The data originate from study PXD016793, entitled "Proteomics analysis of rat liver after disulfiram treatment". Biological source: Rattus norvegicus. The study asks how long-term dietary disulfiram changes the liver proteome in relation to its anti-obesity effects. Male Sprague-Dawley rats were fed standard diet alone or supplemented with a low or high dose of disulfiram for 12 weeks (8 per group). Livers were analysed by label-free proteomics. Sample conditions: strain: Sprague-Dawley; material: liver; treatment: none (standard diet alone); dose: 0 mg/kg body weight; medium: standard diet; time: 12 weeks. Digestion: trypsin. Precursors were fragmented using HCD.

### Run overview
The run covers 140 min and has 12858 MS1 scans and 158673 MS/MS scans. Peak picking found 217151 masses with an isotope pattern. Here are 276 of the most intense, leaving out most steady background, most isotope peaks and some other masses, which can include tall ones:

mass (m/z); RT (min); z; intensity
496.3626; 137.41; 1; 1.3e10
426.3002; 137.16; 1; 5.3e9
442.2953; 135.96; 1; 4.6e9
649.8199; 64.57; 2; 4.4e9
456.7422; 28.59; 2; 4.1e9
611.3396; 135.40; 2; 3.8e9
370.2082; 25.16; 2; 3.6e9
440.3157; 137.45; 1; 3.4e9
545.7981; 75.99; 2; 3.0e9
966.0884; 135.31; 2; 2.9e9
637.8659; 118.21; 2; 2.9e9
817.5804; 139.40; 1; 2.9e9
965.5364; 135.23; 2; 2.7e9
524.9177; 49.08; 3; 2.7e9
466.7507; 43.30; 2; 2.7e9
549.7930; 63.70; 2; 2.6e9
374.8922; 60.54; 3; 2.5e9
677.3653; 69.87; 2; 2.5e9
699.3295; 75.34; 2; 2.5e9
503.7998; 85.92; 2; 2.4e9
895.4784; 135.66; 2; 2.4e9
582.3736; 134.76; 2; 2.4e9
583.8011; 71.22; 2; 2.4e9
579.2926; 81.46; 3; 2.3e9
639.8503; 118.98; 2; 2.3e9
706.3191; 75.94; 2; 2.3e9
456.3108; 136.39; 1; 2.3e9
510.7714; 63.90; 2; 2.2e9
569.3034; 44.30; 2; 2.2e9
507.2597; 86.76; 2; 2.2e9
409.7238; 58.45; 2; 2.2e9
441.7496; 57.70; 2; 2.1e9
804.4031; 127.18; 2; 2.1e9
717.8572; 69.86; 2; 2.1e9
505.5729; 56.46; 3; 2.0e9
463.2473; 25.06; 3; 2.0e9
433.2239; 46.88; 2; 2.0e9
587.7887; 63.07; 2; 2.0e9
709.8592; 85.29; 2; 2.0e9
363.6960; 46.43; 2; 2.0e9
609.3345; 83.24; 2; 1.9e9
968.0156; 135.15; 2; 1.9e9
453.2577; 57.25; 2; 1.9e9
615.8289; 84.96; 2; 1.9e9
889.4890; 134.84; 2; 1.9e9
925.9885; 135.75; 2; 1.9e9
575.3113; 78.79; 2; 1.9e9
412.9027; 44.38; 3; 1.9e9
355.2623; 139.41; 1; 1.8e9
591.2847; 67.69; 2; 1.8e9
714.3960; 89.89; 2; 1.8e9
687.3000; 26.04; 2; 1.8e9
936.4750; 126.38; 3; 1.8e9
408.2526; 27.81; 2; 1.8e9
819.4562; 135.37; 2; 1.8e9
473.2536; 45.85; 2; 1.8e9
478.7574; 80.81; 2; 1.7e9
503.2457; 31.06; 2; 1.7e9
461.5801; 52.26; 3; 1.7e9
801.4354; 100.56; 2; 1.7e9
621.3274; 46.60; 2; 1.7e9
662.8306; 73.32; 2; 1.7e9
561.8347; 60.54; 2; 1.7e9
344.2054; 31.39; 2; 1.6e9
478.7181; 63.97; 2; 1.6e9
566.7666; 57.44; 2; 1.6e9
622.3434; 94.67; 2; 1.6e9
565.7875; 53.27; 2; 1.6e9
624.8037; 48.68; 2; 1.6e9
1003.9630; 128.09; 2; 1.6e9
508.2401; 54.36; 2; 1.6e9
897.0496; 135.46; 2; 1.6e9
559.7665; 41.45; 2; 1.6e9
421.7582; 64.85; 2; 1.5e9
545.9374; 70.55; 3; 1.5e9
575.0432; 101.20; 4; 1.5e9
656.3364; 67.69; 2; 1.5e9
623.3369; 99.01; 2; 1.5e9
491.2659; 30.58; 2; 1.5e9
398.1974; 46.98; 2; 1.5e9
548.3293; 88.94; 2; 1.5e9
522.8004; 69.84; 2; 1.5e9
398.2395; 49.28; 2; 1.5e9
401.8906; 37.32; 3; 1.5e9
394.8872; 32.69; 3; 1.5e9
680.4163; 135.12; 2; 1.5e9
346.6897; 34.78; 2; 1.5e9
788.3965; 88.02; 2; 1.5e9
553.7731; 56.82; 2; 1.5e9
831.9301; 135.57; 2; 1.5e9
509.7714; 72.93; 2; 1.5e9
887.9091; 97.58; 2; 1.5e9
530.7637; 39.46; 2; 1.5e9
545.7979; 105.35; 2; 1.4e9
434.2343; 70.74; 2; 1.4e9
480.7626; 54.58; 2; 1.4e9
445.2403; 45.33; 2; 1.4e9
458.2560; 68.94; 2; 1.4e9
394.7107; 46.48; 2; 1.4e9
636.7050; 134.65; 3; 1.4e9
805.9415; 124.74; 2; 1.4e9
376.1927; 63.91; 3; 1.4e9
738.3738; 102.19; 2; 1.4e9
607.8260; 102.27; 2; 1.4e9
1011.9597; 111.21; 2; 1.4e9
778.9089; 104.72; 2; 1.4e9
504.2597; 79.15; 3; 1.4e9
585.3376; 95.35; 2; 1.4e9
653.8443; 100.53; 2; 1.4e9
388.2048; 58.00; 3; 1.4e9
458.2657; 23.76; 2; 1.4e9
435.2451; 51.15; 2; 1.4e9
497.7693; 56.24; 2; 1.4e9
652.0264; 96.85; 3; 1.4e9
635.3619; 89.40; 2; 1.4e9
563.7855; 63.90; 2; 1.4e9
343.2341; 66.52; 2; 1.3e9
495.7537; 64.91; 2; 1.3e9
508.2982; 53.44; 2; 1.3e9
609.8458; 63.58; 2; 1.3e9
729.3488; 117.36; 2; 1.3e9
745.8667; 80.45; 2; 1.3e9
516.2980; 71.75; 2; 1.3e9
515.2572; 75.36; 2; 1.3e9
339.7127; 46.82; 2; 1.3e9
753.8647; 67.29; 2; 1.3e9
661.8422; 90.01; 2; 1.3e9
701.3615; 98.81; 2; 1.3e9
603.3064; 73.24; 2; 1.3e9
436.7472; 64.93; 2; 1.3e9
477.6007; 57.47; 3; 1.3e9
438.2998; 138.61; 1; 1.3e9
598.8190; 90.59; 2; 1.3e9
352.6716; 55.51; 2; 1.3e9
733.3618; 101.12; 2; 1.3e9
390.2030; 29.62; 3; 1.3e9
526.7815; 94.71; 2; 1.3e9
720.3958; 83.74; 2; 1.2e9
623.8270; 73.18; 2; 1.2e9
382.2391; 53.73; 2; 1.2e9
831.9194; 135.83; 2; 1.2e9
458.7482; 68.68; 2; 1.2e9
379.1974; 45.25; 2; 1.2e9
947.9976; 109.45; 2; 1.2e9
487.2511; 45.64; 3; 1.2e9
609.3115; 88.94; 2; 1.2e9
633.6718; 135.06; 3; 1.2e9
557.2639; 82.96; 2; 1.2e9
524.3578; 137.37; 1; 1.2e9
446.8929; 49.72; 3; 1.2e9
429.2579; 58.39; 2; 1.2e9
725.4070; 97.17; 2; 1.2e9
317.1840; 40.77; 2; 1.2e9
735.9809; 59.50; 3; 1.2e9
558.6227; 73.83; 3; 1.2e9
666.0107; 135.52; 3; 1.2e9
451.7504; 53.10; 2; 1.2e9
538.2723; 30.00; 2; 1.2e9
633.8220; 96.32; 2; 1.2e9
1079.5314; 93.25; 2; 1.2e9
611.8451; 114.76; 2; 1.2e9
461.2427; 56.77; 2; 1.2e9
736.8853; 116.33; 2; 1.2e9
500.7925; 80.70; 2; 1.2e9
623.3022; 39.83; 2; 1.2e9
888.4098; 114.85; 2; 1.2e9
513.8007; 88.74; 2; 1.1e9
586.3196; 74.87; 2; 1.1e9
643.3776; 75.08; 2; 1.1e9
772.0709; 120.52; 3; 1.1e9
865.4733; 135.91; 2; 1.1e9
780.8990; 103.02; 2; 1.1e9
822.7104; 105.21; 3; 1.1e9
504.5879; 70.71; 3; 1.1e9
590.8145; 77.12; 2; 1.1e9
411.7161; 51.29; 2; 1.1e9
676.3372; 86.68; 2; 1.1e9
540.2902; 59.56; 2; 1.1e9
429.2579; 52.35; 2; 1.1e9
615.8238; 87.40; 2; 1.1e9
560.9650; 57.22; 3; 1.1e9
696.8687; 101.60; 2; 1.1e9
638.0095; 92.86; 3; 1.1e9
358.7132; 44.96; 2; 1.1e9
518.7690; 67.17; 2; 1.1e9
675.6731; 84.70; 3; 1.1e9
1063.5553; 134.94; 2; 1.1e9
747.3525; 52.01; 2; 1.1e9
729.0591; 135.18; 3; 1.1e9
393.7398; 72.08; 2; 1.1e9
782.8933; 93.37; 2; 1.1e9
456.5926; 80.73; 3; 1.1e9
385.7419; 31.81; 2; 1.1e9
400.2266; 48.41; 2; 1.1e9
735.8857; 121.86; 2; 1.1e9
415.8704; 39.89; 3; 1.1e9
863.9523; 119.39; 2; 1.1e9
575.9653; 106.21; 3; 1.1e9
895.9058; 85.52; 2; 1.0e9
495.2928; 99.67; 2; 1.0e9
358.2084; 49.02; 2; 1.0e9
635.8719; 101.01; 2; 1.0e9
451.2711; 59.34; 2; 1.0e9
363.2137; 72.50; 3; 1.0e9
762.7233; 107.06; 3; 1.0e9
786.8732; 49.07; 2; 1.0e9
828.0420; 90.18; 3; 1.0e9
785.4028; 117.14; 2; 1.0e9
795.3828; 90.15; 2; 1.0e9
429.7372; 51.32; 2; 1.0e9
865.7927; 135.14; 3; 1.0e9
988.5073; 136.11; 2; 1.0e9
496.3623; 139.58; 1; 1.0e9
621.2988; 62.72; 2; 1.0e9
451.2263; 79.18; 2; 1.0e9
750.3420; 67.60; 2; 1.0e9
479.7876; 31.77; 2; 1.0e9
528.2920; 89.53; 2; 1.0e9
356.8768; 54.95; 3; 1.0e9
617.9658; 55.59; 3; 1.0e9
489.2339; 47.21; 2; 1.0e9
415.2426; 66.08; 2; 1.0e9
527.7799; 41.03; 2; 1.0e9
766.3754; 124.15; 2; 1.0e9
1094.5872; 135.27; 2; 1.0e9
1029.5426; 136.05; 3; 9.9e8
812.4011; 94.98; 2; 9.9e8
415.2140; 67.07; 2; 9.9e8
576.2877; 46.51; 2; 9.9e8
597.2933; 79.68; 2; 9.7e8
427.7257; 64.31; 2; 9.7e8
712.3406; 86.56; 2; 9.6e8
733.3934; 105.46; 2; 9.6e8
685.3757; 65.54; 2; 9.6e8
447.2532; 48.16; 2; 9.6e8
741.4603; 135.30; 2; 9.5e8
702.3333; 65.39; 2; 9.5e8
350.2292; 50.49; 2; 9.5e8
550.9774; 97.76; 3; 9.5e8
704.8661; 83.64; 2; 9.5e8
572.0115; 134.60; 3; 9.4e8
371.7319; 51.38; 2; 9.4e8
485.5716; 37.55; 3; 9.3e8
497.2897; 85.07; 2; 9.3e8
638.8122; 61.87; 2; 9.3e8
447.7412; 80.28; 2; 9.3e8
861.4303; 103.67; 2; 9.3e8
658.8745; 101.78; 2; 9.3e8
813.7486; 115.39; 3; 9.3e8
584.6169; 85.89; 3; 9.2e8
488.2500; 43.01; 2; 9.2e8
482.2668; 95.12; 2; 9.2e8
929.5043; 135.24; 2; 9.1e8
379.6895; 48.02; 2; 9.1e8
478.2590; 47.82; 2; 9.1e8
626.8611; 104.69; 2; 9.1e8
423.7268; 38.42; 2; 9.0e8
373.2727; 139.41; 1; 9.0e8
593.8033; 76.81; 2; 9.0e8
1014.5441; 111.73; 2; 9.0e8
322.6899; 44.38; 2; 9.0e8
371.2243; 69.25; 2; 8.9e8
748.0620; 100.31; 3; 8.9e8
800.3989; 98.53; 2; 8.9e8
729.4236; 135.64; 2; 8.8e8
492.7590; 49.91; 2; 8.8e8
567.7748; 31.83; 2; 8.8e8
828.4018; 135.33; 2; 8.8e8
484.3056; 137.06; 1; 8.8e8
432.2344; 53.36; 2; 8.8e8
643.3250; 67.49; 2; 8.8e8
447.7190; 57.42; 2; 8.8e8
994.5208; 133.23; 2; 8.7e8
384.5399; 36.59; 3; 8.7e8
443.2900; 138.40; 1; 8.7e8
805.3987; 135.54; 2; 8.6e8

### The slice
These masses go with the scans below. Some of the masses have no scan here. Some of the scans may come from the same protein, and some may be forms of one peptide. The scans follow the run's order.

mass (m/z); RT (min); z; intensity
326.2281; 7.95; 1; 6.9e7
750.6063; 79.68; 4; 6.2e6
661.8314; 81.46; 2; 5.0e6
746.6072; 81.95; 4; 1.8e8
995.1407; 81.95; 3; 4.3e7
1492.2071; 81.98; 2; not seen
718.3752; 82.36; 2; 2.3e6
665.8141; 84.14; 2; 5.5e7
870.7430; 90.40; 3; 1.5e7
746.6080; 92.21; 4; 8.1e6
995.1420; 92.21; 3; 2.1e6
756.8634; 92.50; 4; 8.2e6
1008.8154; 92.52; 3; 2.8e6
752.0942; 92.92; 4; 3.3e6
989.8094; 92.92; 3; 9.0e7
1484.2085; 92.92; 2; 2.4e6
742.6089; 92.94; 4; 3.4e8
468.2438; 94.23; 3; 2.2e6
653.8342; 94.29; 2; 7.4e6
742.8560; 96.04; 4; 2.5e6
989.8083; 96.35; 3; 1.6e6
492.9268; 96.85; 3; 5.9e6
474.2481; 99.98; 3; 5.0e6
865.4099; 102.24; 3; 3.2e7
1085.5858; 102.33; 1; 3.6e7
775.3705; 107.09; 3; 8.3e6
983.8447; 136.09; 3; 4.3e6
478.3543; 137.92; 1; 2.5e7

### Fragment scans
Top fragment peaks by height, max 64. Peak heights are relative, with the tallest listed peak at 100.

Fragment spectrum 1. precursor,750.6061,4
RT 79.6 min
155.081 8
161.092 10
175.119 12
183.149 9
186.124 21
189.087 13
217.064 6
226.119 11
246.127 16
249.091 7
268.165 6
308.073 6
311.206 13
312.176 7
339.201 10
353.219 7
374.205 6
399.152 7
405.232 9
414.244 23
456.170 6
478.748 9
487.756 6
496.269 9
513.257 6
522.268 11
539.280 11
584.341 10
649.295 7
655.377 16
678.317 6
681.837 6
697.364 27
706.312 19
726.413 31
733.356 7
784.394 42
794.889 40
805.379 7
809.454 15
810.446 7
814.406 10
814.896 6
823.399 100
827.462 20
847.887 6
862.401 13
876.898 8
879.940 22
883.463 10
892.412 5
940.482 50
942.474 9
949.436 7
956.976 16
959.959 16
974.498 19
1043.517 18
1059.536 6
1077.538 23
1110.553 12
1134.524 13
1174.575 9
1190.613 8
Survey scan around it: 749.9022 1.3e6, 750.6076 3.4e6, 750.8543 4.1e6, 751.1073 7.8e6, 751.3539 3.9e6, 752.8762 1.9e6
Rank 1: TSGKPIAATM[Oxidation]C[Carbamidomethyl]IGPEGDLHGVSP[Oxidation]GEC[Carbamidomethyl]AVR (confidence 30%)
Source protein: Betaine--homocysteine S-methyltransferase 1 (Bhmt, O09171), if the peptide is right
Annotated peaks:
161.092: a2
175.119: y1
189.087: b2
268.165: internal-IGP
353.219: internal-PIAA
374.205: b4
399.152: internal-PEGD
405.232: b9-H2O 2+
478.748: b10-H2O 2+
487.756: b10 2+
584.341: b6
649.295: internal-PEGDLH
655.377: b7
726.413: b8
809.454: b9-H2O
827.462: b9
876.898: y17 2+
974.498: b10
1134.524: b11

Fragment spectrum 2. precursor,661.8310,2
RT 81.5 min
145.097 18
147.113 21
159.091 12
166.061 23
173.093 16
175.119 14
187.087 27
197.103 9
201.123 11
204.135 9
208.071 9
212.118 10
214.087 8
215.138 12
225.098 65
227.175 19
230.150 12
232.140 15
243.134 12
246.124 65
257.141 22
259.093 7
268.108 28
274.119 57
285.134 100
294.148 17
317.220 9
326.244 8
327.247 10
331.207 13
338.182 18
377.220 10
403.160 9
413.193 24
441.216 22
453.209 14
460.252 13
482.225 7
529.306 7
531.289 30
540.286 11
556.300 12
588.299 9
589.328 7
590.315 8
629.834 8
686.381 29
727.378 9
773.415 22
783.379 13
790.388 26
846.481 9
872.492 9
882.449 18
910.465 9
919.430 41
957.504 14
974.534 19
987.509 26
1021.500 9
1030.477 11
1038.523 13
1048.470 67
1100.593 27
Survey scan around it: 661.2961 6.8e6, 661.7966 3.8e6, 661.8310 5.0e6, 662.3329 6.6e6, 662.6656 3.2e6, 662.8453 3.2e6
Rank 1: FHQQLEVFM[Oxidation]K (confidence 99%)
Source protein: Betaine--homocysteine S-methyltransferase 1 (Bhmt, O09171)
Annotated peaks:
147.113: y1
230.150: y2-CH4SO
257.141: a2
285.134: b2
294.148: y2
377.220: y3-CH4SO
413.193: b3
441.216: y3
540.286: y4
556.300: y9-CH4SO 2+
588.299: y9 2+
629.834: parent-CH4SO 2+
783.379: b6
882.449: b7
910.465: y7
974.534: y8-CH4SO
1021.500: y8-NH3
1038.523: y8

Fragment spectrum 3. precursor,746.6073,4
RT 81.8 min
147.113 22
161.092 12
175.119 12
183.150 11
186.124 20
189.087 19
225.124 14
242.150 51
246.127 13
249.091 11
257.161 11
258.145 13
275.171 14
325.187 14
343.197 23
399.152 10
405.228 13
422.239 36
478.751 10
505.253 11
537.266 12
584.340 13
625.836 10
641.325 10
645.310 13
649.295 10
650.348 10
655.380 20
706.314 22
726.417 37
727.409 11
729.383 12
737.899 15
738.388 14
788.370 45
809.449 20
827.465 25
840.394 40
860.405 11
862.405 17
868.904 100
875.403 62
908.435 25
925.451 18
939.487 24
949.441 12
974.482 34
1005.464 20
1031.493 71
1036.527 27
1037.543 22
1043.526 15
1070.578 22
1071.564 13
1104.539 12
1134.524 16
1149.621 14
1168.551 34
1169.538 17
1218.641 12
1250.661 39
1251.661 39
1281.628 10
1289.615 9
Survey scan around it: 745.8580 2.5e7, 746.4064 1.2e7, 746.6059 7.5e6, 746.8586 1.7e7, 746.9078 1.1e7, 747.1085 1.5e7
Rank 1: TSGKPIAATM[Oxidation]C[Carbamidomethyl]IGPEGDLHGVSPGEC[Carbamidomethyl]AVR (confidence 99%)
Source protein: Betaine--homocysteine S-methyltransferase 1 (Bhmt, O09171)
Annotated peaks:
161.092: a2
175.119: y1
186.124: internal-GK
189.087: b2
249.091: internal-TM[Oxidation]
257.161: y2-NH3
399.152: internal-PEGD
405.228: b9-H2O 2+
478.751: b10-H2O 2+
505.253: y4
584.340: b6
641.325: y12 2+
649.295: internal-PEGDLH
655.380: b7
726.417: b8
788.370: y7
809.449: b9-H2O
827.465: b9
840.394: y16 2+
860.405: y17-NH3 2+
868.904: y17 2+
875.403: y8
908.435: b18 2+
925.451: y18 2+
974.482: b10
1005.464: b20 2+
1031.493: y10
1134.524: b11
1168.551: y11
1281.628: y12
Another precursor seems to contribute: LQTLKEELDFQK (2+, m/z 746.41): y1 147.113, b2 242.150, y2 275.171, b3 343.197, y3 422.239, y4 537.266, y5 650.348, y8 1036.527, b9 1070.578, y9 1149.621, y10 1250.661

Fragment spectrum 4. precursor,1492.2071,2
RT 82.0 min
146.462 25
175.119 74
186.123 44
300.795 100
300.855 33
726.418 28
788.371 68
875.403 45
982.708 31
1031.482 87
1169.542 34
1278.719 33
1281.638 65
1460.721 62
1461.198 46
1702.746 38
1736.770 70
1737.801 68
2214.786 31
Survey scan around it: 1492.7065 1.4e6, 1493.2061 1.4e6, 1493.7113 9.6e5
The same neutral mass as scan 3, in a different charge state and at about the same time. The peaks in common include scan 3's b8, y1, y7, y8, y10 and y12.
Rank 1: TSGKPIAATM[Oxidation]C[Carbamidomethyl]IGPEGDLHGVSPGEC[Carbamidomethyl]AVR (confidence 90%)
Source protein: Betaine--homocysteine S-methyltransferase 1 (Bhmt, O09171)
Annotated peaks:
175.119: y1
186.123: internal-GK
726.418: b8
788.371: y7
875.403: y8
1031.482: y10
1281.638: y12
1702.746: b17
1736.770: y17

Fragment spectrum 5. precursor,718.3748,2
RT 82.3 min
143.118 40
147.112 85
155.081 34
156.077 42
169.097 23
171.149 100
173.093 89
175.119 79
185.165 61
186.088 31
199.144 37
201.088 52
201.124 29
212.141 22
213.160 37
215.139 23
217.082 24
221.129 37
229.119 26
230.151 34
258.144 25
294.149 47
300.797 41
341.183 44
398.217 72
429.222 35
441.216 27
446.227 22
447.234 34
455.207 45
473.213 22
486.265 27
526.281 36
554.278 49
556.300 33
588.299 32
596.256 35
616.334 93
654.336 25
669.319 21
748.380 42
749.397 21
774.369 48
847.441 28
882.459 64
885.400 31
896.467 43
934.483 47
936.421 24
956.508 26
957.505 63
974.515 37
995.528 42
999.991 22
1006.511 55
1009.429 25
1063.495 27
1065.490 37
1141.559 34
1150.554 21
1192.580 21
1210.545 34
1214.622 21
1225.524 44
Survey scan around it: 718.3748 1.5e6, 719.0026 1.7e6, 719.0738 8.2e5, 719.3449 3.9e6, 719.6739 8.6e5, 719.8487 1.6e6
Against scan 2, this peptide measures about 113.09 Da heavier. Shared peaks include scan 2's y1, y2, y3 and y9 2+. Moved by the same mass: that scan's b2 to 398.217 (b3 here), b3 to 526.281 (b4 here), b6 to 896.467 (b7 here), b7 to 995.528 (b8 here).
Rank 1: IFHQQLEVFM[Oxidation]K (confidence 99%)
Source protein: Betaine--homocysteine S-methyltransferase 1 (Bhmt, O09171)
Annotated peaks:
147.112: y1
230.151: y2-CH4SO
294.149: y2
398.217: b3
441.216: y3
447.234: y7-NH3 2+
526.281: b4
556.300: y9-CH4SO 2+
588.299: y9 2+
654.336: b5
669.319: y5
749.397: b6-H2O
896.467: b7
995.528: b8

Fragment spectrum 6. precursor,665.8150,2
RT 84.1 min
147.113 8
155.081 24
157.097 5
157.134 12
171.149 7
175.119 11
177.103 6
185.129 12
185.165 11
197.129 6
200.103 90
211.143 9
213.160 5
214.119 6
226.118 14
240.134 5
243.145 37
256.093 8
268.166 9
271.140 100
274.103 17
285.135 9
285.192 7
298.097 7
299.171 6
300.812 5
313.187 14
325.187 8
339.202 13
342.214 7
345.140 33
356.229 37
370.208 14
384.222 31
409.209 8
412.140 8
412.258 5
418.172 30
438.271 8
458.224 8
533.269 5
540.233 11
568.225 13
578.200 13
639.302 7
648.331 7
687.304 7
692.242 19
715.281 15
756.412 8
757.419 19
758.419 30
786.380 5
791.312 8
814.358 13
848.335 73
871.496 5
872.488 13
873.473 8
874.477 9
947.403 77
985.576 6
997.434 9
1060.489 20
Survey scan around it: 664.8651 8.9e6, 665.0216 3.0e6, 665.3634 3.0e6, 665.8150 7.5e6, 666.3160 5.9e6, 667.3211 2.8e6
Rank 1: AGAAIVGVNC[Carbamidomethyl]HFD (confidence 99%)
Source protein: Betaine--homocysteine S-methyltransferase 1 (Bhmt, O09171)
Annotated peaks:
157.097: internal-VG
157.134: internal-AI-CO
185.129: internal-AI
185.165: internal-IV-CO
200.103: b3
213.160: internal-IV
214.119: internal-VN
243.145: a4
271.140: b4
285.135: internal-HF
298.097: internal-C[Carbamidomethyl]H
313.187: internal-GAAI
356.229: a5
370.208: internal-VGVN
384.222: b5
412.140: internal-NC[Carbamidomethyl]H
418.172: y3
578.200: y4
692.242: y5
791.312: y6
848.335: y7
947.403: y8
1060.489: y9

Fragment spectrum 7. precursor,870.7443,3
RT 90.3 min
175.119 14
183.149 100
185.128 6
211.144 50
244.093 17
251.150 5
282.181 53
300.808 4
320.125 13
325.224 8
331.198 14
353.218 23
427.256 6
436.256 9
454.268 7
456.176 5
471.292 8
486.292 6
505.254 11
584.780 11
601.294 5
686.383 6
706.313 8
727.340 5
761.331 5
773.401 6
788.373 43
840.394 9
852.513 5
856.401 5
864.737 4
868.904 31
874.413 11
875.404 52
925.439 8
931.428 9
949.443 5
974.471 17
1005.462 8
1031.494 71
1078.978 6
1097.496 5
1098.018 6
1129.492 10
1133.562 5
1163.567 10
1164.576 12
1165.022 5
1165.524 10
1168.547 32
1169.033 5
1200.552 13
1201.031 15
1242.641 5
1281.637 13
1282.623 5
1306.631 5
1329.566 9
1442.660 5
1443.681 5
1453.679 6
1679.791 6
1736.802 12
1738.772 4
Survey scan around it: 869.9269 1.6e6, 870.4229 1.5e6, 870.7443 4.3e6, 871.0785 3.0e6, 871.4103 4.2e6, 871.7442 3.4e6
Against scan 4, this peptide measures about 373.19 Da lighter. Recurring here: that scan's y1, y7, y8, y10, y12 and y17. Moved by the same mass: scan 4's b17 to 1329.566 (b13 here).
Rank 1: PIAATM[Oxidation]C[Carbamidomethyl]IGPEGDLHGVSPGEC[Carbamidomethyl]AVR (confidence 99%)
Source protein: Betaine--homocysteine S-methyltransferase 1 (Bhmt, O09171)
Annotated peaks:
175.119: y1
183.149: a2
185.128: internal-IA
211.144: b2
251.150: internal-LH
282.181: b3
320.125: internal-ATM[Oxidation]
325.224: a4
353.218: b4
436.256: b5-H2O
454.268: b5
505.254: y4
584.780: y11 2+
601.294: b6
727.340: y14 2+
761.331: b7
788.373: y7
840.394: y16 2+
856.401: b8-H2O
864.737: parent-H2O 3+
868.904: y17 2+
874.413: b8
875.404: y8
925.439: y18 2+
931.428: b9
974.471: y9
1005.462: y19 2+
1031.494: y10
1078.978: y20 2+
1097.496: y21-CH4SO 2+
1129.492: y21 2+
1165.022: y22 2+
1165.524: y22 2+ isotope
1168.547: y11
1169.033: b23 2+
1200.552: y23 2+
1281.637: y12
1329.566: b13
1442.660: b14
1453.679: y14
1679.791: y16
1736.802: y17

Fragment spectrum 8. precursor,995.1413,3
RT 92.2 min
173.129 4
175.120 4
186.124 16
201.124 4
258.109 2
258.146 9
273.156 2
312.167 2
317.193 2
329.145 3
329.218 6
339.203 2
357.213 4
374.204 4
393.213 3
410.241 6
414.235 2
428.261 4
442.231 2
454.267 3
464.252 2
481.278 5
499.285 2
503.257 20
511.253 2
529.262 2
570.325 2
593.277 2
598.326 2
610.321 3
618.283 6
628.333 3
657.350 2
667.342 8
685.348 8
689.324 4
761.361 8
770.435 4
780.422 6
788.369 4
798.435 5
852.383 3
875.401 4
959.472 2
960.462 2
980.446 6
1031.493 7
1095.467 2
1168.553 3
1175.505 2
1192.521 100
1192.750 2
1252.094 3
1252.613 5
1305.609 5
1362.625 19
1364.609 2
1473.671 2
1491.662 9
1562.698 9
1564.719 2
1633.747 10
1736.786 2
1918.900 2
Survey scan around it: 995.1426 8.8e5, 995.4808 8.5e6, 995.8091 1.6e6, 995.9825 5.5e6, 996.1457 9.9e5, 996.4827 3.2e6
Same neutral mass as scan 3, at another charge, but 10 min later. The peaks in common include scan 3's y1, y7, y8, y10 and y11.
Rank 1: TSGKPIAATM[Oxidation]C[Carbamidomethyl]IGPEGDLHGVSPGEC[Carbamidomethyl]AVR (confidence 90%)
Source protein: Betaine--homocysteine S-methyltransferase 1 (Bhmt, O09171)
Annotated peaks:
175.120: y1
374.204: b4
414.235: b9 2+
788.369: y7
875.401: y8
1031.493: y10
1168.553: y11
1305.609: y25 2+
1564.719: y15-H2O
Another precursor seems to contribute: SLGVAAEGIPDQYADGEAAR (2+, m/z 995.48): b2 201.124, b3 258.146, y3 317.193, b4 357.213, b6 499.285, y5 503.257, y6 618.283, b7 628.333, b8 685.348, y7 689.324, b9 798.435, y8 852.383, y9 980.446, y10 1095.467, y11 1192.521, y13 1362.625, y14 1491.662, y15 1562.698, y16 1633.747

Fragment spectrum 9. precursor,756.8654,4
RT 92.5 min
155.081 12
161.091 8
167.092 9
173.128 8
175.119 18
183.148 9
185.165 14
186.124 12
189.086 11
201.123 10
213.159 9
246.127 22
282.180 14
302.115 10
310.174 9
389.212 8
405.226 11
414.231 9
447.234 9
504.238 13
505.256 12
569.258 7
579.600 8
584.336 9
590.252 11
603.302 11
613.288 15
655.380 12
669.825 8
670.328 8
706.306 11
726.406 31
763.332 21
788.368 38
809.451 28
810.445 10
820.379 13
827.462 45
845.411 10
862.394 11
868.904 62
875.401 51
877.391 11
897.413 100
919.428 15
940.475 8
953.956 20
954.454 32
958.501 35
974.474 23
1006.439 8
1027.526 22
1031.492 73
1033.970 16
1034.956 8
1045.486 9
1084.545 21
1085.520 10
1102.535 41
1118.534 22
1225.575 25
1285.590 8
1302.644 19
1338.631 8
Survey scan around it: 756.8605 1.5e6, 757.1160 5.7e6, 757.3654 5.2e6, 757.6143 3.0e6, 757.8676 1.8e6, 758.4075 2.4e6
Compared with scan 8, the neutral mass is about 41.03 Da heavier. Shared peaks include scan 8's b9 2+, y1, y7, y8 and y10.
Rank 1: TSGKPIAATMC[Carbamidomethyl]IGPEGDLH[Carbamidomethyl]GVSPGEC[Carbamidomethyl]AVR (confidence 90%)
Source protein: Betaine--homocysteine S-methyltransferase 1 (Bhmt, O09171)
Annotated peaks:
155.081: internal-GP
161.091: a2
175.119: y1
186.124: internal-GK
189.086: b2
282.180: internal-PIA
405.226: b9-H2O 2+
414.231: b9 2+
504.238: y14 3+
505.256: y4
579.600: y16 3+
584.336: b6
613.288: y11 2+
655.380: b7
669.825: y12 2+
670.328: y12 2+ isotope
726.406: b8
788.368: y7
809.451: b9-H2O
810.445: b9-NH3
820.379: y15 2+
827.462: b9
868.904: y16 2+
875.401: y8
897.413: y17 2+
940.475: b10-H2O
953.956: y18 2+
954.454: y18 2+ isotope
958.501: b10
974.474: y9
1031.492: y10
1033.970: y19 2+
1118.534: b11
1225.575: y11

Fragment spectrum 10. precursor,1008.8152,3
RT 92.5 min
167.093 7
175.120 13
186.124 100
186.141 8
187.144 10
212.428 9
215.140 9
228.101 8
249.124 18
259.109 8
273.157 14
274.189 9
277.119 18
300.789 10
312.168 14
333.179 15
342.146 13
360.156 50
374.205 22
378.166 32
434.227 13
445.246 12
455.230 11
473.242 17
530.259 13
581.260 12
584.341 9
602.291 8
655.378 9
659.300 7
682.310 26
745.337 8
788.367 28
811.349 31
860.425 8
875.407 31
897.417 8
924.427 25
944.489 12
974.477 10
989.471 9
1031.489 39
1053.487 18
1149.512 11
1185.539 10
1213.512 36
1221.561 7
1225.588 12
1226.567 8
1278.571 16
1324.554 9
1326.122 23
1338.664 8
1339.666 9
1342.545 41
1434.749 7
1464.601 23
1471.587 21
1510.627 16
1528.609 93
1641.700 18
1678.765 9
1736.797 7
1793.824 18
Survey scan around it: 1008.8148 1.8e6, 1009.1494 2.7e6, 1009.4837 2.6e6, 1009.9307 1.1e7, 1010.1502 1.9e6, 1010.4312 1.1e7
Rank 1: TSGKPIAATMC[Carbamidomethyl]IGPEGDLH[Carbamidomethyl]GVSPGEC[Carbamidomethyl]AVR (confidence 40%)
Source protein: Betaine--homocysteine S-methyltransferase 1 (Bhmt, O09171), if the peptide is right
Annotated peaks:
175.120: y1
228.101: b3-H2O
273.157: internal-SGK
274.189: y2
374.205: b4
584.341: b6
655.378: b7
788.367: y7
875.407: y8
897.417: y17 2+
974.477: y9
1031.489: y10
1185.539: y22 2+
1225.588: y11
1326.122: y25 2+
1338.664: y12
1339.666: y12 isotope
1736.797: y16
1793.824: y17

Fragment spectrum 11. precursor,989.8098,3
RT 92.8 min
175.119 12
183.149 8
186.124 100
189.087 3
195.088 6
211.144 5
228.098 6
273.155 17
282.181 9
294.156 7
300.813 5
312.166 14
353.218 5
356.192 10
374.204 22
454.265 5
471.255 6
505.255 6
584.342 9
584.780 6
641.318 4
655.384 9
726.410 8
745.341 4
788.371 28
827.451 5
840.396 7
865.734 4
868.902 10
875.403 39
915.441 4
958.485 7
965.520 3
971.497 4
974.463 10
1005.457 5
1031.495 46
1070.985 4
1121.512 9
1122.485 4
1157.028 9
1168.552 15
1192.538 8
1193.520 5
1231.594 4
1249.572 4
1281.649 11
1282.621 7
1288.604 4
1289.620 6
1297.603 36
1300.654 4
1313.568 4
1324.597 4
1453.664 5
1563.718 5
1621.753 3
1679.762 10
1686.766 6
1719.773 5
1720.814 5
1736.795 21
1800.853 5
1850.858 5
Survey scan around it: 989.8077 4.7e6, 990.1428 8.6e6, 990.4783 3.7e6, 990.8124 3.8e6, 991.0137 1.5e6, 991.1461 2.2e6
Relative to scan 9, the neutral mass is about 57.02 Da lighter. Shared peaks include scan 9's b9, b10, y1, y4, y7, y8, y9 and y10. Shifted by that mass, divided by the ion's charge: that scan's y11 to 1168.552, y11 2+ to 584.780, y12 2+ to 641.318, y16 2+ to 840.396, y17 2+ to 868.902.
Rank 1: TSGKPIAATMC[Carbamidomethyl]IGPEGDLHGVSPGEC[Carbamidomethyl]AVR (confidence 99%)
Source protein: Betaine--homocysteine S-methyltransferase 1 (Bhmt, O09171)
Annotated peaks:
175.119: y1
183.149: internal-PI-CO
186.124: internal-GK
189.087: b2
195.088: internal-HG
211.144: internal-PI
228.098: b3-H2O
273.155: internal-SGK
282.181: internal-PIA
294.156: internal-HGV
353.218: internal-PIAA
356.192: b4-H2O
374.204: b4
454.265: internal-PIAAT
471.255: b5
505.255: y4
584.342: b6
584.780: y11 2+
641.318: y12 2+
655.384: b7
726.410: b8
788.371: y7
827.451: b9
840.396: y16 2+
868.902: y17 2+
875.403: y8
958.485: b10
974.463: y9
1005.457: y19 2+
1031.495: y10
1070.985: y20 2+
1121.512: y21 2+
1157.028: y22 2+
1168.552: y11
1192.538: y23 2+
1231.594: b12
1281.649: y12
1288.604: y25-H2O 2+
1297.603: y25 2+
1453.664: y14
1679.762: y16
1686.766: b17
1719.773: y17-NH3
1736.795: y17

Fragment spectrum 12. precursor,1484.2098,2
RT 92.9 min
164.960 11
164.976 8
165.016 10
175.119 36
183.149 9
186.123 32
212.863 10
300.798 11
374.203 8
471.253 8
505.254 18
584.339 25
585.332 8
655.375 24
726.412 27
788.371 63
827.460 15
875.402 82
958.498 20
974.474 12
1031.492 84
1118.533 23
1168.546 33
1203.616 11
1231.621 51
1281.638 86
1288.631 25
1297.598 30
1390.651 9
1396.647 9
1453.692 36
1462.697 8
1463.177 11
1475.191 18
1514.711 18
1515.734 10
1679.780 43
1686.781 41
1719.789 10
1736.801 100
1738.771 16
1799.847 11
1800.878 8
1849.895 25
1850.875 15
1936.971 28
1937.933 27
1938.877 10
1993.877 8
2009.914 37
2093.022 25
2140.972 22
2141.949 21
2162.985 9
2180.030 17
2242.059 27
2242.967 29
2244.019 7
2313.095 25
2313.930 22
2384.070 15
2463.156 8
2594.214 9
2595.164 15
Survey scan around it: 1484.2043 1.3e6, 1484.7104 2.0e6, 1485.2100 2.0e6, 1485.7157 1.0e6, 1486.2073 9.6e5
The same neutral mass as scan 11, in a different charge state and at about the same time. The peaks in common include that scan's y9, y10, y11, y12, y14, y16, y17 and y25 2+.
Rank 1: TSGKPIAATMC[Carbamidomethyl]IGPEGDLHGVSPGEC[Carbamidomethyl]AVR (confidence 99%)
Source protein: Betaine--homocysteine S-methyltransferase 1 (Bhmt, O09171)
Annotated peaks:
175.119: y1
186.123: internal-GK
374.203: b4
471.253: b5
505.254: y4
584.339: b6
655.375: b7
726.412: b8
788.371: y7
827.460: b9
875.402: y8
958.498: b10
974.474: y9
1031.492: y10
1118.533: b11
1168.546: y11
1203.616: a12
1231.621: b12
1281.638: y12
1288.631: b13
1297.598: y25 2+
1396.647: y13
1453.692: y14
1475.191: parent-H2O 2+
1679.780: y16
1686.781: b17
1719.789: y17-NH3
1736.801: y17
1799.847: b18
1849.895: y18
2009.914: y19
2093.022: b21
2140.972: y20
2180.030: b22
2384.070: y23
2463.156: b25
2594.214: y25

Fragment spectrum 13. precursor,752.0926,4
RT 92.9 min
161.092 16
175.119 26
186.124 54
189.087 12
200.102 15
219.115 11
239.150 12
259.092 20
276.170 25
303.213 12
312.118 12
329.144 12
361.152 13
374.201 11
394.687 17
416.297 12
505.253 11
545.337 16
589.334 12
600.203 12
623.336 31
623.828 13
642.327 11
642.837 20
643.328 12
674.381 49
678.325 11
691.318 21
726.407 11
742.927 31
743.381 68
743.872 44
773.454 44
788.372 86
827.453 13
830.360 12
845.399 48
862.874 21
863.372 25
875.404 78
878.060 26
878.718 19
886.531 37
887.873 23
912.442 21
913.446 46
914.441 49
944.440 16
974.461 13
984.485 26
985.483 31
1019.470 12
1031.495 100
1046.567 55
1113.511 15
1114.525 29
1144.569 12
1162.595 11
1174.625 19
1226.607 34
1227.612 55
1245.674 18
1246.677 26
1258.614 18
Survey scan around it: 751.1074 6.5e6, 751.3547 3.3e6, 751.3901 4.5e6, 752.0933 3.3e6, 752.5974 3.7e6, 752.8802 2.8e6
Rank 1: TSGKPIAATMC[Carbamidomethyl]IGPEGDLHGVSPGEC[Carbamidomethyl]AVR with a calcium ion in place of two protons (+37.947 Da) (unlocalised) (confidence 40%)
Source protein: Betaine--homocysteine S-methyltransferase 1 (Bhmt, O09171), if the peptide is right
Annotated peaks:
161.092: a2
175.119: y1
189.087: b2
374.201: b4
394.687: y7 2+
505.253: y4
691.318: y6
726.407: b8
788.372: y7
827.453: b9
862.874: b17 2+
863.372: b17 2+ isotope
875.404: y8
878.060: y25 3+
887.873: y17 2+
974.461: y9
1031.495: y10

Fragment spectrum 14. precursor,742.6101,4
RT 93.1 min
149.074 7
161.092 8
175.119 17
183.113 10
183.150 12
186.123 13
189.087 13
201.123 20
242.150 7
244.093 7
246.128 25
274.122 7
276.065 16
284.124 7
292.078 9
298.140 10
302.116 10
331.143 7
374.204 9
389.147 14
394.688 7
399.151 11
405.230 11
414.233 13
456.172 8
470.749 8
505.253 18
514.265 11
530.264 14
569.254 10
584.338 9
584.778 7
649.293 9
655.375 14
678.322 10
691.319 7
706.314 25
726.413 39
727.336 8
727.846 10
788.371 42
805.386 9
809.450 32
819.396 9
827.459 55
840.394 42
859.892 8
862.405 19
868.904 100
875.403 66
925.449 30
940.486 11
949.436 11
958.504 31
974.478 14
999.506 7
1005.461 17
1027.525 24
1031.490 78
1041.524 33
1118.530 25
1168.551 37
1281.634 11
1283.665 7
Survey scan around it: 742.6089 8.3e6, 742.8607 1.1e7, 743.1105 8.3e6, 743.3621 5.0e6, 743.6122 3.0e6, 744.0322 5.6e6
Same neutral mass as scan 11, at another charge and at about the same time. The peaks in common include scan 11's y9, y10, y11, y11 2+, y12, y16 2+, y17 2+ and y19 2+.
Rank 1: TSGKPIAATMC[Carbamidomethyl]IGPEGDLHGVSPGEC[Carbamidomethyl]AVR (confidence 99%)
Source protein: Betaine--homocysteine S-methyltransferase 1 (Bhmt, O09171)
Annotated peaks:
161.092: a2
175.119: y1
186.123: internal-GK
189.087: b2
246.128: internal-C[Carbamidomethyl]I-CO
274.122: internal-C[Carbamidomethyl]I
284.124: internal-GPE
292.078: internal-MC[Carbamidomethyl]
331.143: internal-C[Carbamidomethyl]IG
374.204: b4
394.688: y7 2+
399.151: internal-PEGD
405.230: b9-H2O 2+
414.233: b9 2+
470.749: b10-H2O 2+
505.253: y4
584.338: b6
584.778: y11 2+
649.293: internal-PEGDLH
655.375: b7
691.319: y6
726.413: b8
727.336: y14 2+
788.371: y7
809.450: b9-H2O
827.459: b9
840.394: y16 2+
859.892: y17-H2O 2+
868.904: y17 2+
875.403: y8
925.449: y18 2+
940.486: b10-H2O
958.504: b10
974.478: y9
1005.461: y19 2+
1031.490: y10
1118.530: b11
1168.551: y11
1281.634: y12

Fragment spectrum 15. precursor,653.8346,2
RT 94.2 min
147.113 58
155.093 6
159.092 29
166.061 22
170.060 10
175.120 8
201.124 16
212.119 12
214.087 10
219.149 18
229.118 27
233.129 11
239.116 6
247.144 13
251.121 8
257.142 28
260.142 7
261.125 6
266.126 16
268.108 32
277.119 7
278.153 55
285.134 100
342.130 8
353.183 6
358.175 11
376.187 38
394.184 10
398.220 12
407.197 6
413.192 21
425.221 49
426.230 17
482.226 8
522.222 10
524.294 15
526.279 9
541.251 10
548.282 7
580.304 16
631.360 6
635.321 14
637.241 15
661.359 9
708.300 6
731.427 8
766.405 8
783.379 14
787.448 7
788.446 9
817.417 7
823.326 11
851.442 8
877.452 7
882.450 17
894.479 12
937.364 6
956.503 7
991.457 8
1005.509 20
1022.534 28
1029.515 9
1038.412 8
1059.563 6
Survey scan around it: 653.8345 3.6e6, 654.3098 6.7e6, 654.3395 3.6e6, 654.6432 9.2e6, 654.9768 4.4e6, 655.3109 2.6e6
Compared with scan 2, the neutral mass is about 15.99 Da lighter. The peaks in common include scan 2's b2, b3, b6, b7 and y1. Shifted by that mass: scan 2's y2 to 278.153, y3 to 425.221, y4 to 524.294, y7 to 894.479, y8 to 1022.534.
Rank 1: FHQQLEVFMK (confidence 99%)
Source protein: Betaine--homocysteine S-methyltransferase 1 (Bhmt, O09171)
Annotated peaks:
147.113: y1
201.124: internal-EV-CO
219.149: internal-VF-CO
229.118: internal-EV
247.144: internal-VF
257.142: a2
260.142: y2-H2O
261.125: y2-NH3
266.126: internal-HQ
278.153: y2
285.134: b2
358.175: internal-EVF-H2O
376.187: internal-EVF
394.184: internal-HQQ
413.192: b3
425.221: y3
524.294: y4
541.251: b4
580.304: y9 2+
635.321: y5-H2O
783.379: b6
877.452: y7-NH3
882.450: b7
894.479: y7
1005.509: y8-NH3
1022.534: y8
1029.515: b8

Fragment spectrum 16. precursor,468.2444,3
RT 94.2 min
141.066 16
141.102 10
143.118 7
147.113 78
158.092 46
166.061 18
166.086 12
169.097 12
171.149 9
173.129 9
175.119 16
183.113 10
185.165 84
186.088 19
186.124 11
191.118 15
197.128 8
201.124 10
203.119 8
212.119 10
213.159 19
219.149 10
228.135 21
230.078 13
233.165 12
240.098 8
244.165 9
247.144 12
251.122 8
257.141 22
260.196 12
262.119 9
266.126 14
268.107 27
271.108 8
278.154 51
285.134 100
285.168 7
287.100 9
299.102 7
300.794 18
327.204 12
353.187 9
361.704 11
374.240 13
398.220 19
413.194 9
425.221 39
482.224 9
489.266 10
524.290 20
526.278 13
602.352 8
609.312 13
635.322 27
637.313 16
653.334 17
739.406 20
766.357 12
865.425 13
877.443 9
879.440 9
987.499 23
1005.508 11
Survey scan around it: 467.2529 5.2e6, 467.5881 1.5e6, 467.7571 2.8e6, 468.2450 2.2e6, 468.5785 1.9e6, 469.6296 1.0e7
Compared with scan 5, this peptide measures about 33.02 Da lighter. Shared peaks include that scan's b3, b4 and y1.
Rank 1: IFHQQ[Ammonia-loss]LEVFMK (confidence 70%)
Source protein: Betaine--homocysteine S-methyltransferase 1 (Bhmt, O09171), if the peptide is right
Annotated peaks:
147.113: y1
233.165: a2
278.154: y2
398.220: b3
413.194: internal-FHQ
425.221: y3
482.224: internal-QQ[Ammonia-loss]LE
524.290: y4
526.278: b4
609.312: a5
635.322: y5-H2O
637.313: b5
653.334: y5
877.443: y7
879.440: b7
987.499: y8-H2O
1005.508: y8

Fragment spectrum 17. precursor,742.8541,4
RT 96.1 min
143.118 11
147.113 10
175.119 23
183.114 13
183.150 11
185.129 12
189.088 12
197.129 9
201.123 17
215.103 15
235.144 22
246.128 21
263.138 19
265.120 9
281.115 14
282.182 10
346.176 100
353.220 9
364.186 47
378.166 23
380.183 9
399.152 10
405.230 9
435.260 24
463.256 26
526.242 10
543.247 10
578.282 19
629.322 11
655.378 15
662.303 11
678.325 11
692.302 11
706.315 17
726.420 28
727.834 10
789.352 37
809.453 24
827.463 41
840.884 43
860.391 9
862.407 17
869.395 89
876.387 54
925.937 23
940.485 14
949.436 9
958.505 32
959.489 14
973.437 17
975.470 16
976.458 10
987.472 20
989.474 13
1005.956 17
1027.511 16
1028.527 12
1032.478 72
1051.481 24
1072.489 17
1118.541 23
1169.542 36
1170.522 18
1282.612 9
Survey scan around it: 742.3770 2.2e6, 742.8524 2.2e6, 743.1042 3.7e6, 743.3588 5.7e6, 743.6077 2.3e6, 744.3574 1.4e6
Rank 1: not identified

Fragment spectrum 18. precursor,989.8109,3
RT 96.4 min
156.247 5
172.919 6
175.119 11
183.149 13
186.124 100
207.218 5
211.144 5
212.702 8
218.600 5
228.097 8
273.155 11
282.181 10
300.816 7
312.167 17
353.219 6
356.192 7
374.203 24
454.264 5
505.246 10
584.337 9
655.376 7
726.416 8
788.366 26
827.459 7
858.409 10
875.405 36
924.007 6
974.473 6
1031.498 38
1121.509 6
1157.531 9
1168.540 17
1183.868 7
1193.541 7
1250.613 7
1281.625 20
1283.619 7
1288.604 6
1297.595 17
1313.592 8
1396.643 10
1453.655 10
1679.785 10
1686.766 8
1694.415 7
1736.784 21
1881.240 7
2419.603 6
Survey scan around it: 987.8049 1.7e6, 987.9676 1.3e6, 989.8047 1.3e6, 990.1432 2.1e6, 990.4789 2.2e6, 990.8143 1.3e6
Same neutral mass as scan 14, at another charge, but 3 min later. Shared peaks include that scan's y1, y4, y7, y8, y9, y10, y11 and y12.
Rank 1: TSGKPIAATMC[Carbamidomethyl]IGPEGDLHGVSPGEC[Carbamidomethyl]AVR (confidence 99%)
Source protein: Betaine--homocysteine S-methyltransferase 1 (Bhmt, O09171)
Annotated peaks:
175.119: y1
183.149: internal-PI-CO
186.124: internal-GK
211.144: internal-PI
228.097: b3-H2O
273.155: internal-SGK
282.181: internal-PIA
353.219: internal-PIAA
356.192: b4-H2O
374.203: b4
454.264: internal-PIAAT
505.246: y4
584.337: b6
655.376: b7
726.416: b8
788.366: y7
827.459: b9
875.405: y8
974.473: y9
1031.498: y10
1121.509: y21 2+
1168.540: y11
1281.625: y12
1288.604: y25-H2O 2+
1297.595: y25 2+
1396.643: y13
1679.785: y16
1686.766: b17
1736.784: y17

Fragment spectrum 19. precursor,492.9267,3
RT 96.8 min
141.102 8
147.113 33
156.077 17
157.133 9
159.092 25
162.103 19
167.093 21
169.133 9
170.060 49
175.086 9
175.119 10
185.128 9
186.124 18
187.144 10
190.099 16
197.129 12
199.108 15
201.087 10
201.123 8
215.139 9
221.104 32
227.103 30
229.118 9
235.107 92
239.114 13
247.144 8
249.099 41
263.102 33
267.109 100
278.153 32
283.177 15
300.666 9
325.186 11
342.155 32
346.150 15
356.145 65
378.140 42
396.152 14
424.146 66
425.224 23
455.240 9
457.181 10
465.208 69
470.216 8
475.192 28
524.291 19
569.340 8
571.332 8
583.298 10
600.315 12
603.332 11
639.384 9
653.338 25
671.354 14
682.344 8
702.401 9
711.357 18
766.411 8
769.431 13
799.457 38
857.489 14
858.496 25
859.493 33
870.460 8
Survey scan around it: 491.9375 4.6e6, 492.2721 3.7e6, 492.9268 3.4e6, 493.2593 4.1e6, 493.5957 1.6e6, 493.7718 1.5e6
Rank 1: IFH[Carbamidomethyl]QQLEVFMK (confidence 35%)
Source protein: Betaine--homocysteine S-methyltransferase 1 (Bhmt, O09171), if the peptide is right
Annotated peaks:
147.113: y1
278.153: y2
425.224: y3
455.240: b3
524.291: y4
583.298: b4
600.315: b9 2+
653.338: y5
682.344: y10 2+
711.357: b5
766.411: y6

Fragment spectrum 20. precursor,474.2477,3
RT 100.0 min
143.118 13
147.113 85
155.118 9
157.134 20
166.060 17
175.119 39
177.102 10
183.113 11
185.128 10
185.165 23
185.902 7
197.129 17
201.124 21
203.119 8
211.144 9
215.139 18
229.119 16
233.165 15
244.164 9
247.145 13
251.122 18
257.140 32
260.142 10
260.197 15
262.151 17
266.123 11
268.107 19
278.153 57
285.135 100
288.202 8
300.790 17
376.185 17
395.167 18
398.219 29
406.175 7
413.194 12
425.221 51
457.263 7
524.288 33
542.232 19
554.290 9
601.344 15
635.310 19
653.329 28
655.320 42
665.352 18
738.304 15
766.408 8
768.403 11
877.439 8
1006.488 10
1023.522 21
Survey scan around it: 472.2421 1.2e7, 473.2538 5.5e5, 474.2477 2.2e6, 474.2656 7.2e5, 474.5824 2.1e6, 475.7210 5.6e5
Relative to scan 15, the neutral mass is about 114.07 Da heavier. The peaks in common include that scan's y1, y2, y3 and y4. Moved by the same mass: scan 15's b4 to 655.320 (b5 here).
Rank 1: IFHQQ[Deamidated]LEVFMK (confidence 80%); else IFHQ[Deamidated]QLEVFMK (confidence 20%)
Positional isomers that this scan does not fully resolve.
Source protein: Betaine--homocysteine S-methyltransferase 1 (Bhmt, O09171)
Annotated peaks, taking the likeliest candidate:
147.113: y1
201.124: internal-EV-CO
229.119: internal-EV
233.165: a2
247.145: internal-VF
257.140: internal-FH-CO
260.142: y2-H2O
266.123: internal-HQ
278.153: y2
285.135: internal-FH
376.185: internal-EVF
395.167: internal-HQQ[Deamidated]
398.219: b3
413.194: internal-FHQ
425.221: y3
524.288: y4
542.232: internal-FHQQ[Deamidated]
653.329: y5
655.320: b5
766.408: y6
768.403: b6
1006.488: y8-NH3
1023.522: y8

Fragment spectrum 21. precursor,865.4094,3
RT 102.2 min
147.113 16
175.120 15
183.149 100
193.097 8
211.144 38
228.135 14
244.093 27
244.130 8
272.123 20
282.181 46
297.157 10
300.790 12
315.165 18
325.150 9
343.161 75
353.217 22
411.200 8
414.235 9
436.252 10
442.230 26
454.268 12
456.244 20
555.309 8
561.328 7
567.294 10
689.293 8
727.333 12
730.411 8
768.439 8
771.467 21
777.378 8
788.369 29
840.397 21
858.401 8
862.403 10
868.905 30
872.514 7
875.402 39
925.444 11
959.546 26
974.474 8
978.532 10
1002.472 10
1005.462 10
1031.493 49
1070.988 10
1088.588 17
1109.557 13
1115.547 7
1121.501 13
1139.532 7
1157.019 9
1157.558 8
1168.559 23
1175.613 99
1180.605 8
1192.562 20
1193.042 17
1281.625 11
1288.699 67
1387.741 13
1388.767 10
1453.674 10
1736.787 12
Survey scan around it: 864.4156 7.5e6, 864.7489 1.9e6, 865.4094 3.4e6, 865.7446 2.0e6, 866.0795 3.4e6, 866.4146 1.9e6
Compared with scan 7, this peptide measures about 16.00 Da lighter. The peaks in common include scan 7's y12, y14, y14 2+, y16 2+, y17, y17 2+, y18 2+ and y19 2+. Shifted by that mass, divided by the ion's charge: scan 7's y20 2+ to 1070.988, y21 2+ to 1121.501, y22 2+ to 1157.019, y23 2+ to 1192.562.
Rank 1: PIAATMC[Carbamidomethyl]IGPEGDLHGVSPGEC[Carbamidomethyl]AVR (confidence 99%)
Source protein: Betaine--homocysteine S-methyltransferase 1 (Bhmt, O09171)
Annotated peaks:
175.120: y1
183.149: a2
211.144: b2
244.130: internal-AAT
282.181: b3
353.217: b4
436.252: b5-H2O
454.268: b5
567.294: b6-H2O
727.333: y14 2+
788.369: y7
840.397: y16 2+
868.905: y17 2+
875.402: y8
925.444: y18 2+
974.474: y9
1005.462: y19 2+
1031.493: y10
1070.988: y20 2+
1121.501: y21 2+
1157.019: y22 2+
1168.559: y11
1192.562: y23 2+
1281.625: y12
1453.674: y14
1736.787: y17

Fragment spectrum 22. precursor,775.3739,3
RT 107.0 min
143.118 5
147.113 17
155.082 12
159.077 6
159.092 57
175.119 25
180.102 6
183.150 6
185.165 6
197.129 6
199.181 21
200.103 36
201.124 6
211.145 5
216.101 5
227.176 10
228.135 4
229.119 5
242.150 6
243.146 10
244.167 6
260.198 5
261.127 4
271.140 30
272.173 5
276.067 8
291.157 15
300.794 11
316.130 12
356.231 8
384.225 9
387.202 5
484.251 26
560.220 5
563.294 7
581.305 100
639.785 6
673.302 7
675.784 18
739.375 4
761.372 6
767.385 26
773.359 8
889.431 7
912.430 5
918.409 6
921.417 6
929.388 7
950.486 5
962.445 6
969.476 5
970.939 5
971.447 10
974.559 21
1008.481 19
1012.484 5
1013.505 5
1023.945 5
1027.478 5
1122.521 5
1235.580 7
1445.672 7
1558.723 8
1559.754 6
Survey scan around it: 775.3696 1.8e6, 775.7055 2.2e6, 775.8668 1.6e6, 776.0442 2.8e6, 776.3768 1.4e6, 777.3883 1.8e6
Rank 1: AGAAIVGVNC[Carbamidomethyl]HFDPSTSLQTIK and a calcium ion in place of two protons (+37.947 Da), position not fixed by the fragments (confidence 40%)
Source protein: Betaine--homocysteine S-methyltransferase 1 (Bhmt, O09171), if the peptide is right
Annotated peaks:
147.113: y1
200.103: b3
243.146: a4
260.198: y2
271.140: b4
356.231: a5
384.225: b5
675.784: b13 2+
918.409: b18 2+
921.417: y16 2+
962.445: y17-NH3 2+
970.939: y17 2+
971.447: y17 2+ isotope
974.559: y9
1023.945: b20-H2O 2+
1027.478: y18 2+

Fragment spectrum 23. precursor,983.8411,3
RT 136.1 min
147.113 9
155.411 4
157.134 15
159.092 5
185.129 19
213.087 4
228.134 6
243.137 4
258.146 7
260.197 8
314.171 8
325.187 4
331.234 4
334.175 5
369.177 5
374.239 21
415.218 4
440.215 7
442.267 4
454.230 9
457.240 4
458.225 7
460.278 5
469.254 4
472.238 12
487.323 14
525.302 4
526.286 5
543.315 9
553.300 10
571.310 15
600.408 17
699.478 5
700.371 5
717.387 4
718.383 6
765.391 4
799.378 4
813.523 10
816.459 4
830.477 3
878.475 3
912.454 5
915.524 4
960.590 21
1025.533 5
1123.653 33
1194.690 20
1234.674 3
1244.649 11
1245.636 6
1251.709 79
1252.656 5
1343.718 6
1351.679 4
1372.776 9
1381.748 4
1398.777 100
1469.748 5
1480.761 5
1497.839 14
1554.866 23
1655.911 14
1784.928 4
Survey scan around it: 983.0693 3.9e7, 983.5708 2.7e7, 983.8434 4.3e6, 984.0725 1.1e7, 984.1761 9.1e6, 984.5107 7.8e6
Rank 1: KNVDFLIAEYFEHVEEAVWAVEALK (confidence 99%)
Source protein: Betaine--homocysteine S-methyltransferase 1 (Bhmt, O09171)
Annotated peaks:
147.113: y1
159.092: imm W
260.197: y2
325.187: b3-NH3
331.234: y3
440.215: b4-NH3
442.267: y4-H2O
457.240: b4
460.278: y4
700.371: b6-NH3
717.387: b6
816.459: y7
830.477: b7
915.524: y8
1244.649: y11
1245.636: b21 2+
1343.718: y12
1469.748: b12
1480.761: y13

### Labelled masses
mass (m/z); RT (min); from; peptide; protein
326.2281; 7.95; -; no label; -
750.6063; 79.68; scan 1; TSGKPIAATM[Oxidation]C[Carbamidomethyl]IGPEGDLHGVSP[Oxidation]GEC[Carbamidomethyl]AVR (only a guess); Bhmt, if the peptide is right
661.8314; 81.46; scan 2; FHQQLEVFM[Oxidation]K; Bhmt
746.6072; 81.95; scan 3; TSGKPIAATM[Oxidation]C[Carbamidomethyl]IGPEGDLHGVSPGEC[Carbamidomethyl]AVR; Bhmt
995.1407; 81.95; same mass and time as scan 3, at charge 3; TSGKPIAATM[Oxidation]C[Carbamidomethyl]IGPEGDLHGVSPGEC[Carbamidomethyl]AVR; Bhmt
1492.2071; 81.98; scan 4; TSGKPIAATM[Oxidation]C[Carbamidomethyl]IGPEGDLHGVSPGEC[Carbamidomethyl]AVR; Bhmt
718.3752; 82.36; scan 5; IFHQQLEVFM[Oxidation]K; Bhmt
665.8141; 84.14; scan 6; AGAAIVGVNC[Carbamidomethyl]HFD; Bhmt
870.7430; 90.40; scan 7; PIAATM[Oxidation]C[Carbamidomethyl]IGPEGDLHGVSPGEC[Carbamidomethyl]AVR; Bhmt
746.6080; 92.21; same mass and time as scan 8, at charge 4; TSGKPIAATM[Oxidation]C[Carbamidomethyl]IGPEGDLHGVSPGEC[Carbamidomethyl]AVR; Bhmt
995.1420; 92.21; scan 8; TSGKPIAATM[Oxidation]C[Carbamidomethyl]IGPEGDLHGVSPGEC[Carbamidomethyl]AVR; Bhmt
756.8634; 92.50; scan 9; TSGKPIAATMC[Carbamidomethyl]IGPEGDLH[Carbamidomethyl]GVSPGEC[Carbamidomethyl]AVR; Bhmt
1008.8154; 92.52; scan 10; TSGKPIAATMC[Carbamidomethyl]IGPEGDLH[Carbamidomethyl]GVSPGEC[Carbamidomethyl]AVR (only a guess); Bhmt, if the peptide is right
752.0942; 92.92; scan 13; TSGKPIAATMC[Carbamidomethyl]IGPEGDLHGVSPGEC[Carbamidomethyl]AVR and a calcium ion in place of two protons (+37.947 Da), position not fixed by the fragments (only a guess); Bhmt, if the peptide is right
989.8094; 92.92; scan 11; TSGKPIAATMC[Carbamidomethyl]IGPEGDLHGVSPGEC[Carbamidomethyl]AVR; Bhmt
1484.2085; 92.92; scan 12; TSGKPIAATMC[Carbamidomethyl]IGPEGDLHGVSPGEC[Carbamidomethyl]AVR; Bhmt
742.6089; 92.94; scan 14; TSGKPIAATMC[Carbamidomethyl]IGPEGDLHGVSPGEC[Carbamidomethyl]AVR; Bhmt
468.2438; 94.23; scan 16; IFHQQ[Ammonia-loss]LEVFMK (uncertain); Bhmt, if the peptide is right
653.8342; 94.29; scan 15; FHQQLEVFMK; Bhmt
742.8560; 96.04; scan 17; no label; -
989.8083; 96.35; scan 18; TSGKPIAATMC[Carbamidomethyl]IGPEGDLHGVSPGEC[Carbamidomethyl]AVR; Bhmt
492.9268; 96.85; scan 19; IFH[Carbamidomethyl]QQLEVFMK (only a guess); Bhmt, if the peptide is right
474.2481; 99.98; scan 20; IFHQQ[Deamidated]LEVFMK (site uncertain); Bhmt
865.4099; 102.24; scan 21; PIAATMC[Carbamidomethyl]IGPEGDLHGVSPGEC[Carbamidomethyl]AVR; Bhmt
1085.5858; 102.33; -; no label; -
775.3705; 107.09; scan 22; AGAAIVGVNC[Carbamidomethyl]HFDPSTSLQTIK and a calcium ion in place of two protons (+37.947 Da), position not fixed by the fragments (only a guess); Bhmt, if the peptide is right
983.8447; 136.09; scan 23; KNVDFLIAEYFEHVEEAVWAVEALK; Bhmt
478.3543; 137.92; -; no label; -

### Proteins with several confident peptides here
- Scans 2, 3, 4, 5, 6, 7, 8, 9, 11, 12, 14, 15, 18, 20, 21 and 23: 6 peptides of Betaine--homocysteine S-methyltransferase 1 (Bhmt, O09171). These scans cover residues 140-204 and 208-220 of its 407 residues. Scans 1, 10, 13, 16, 19 and 22 may belong here too.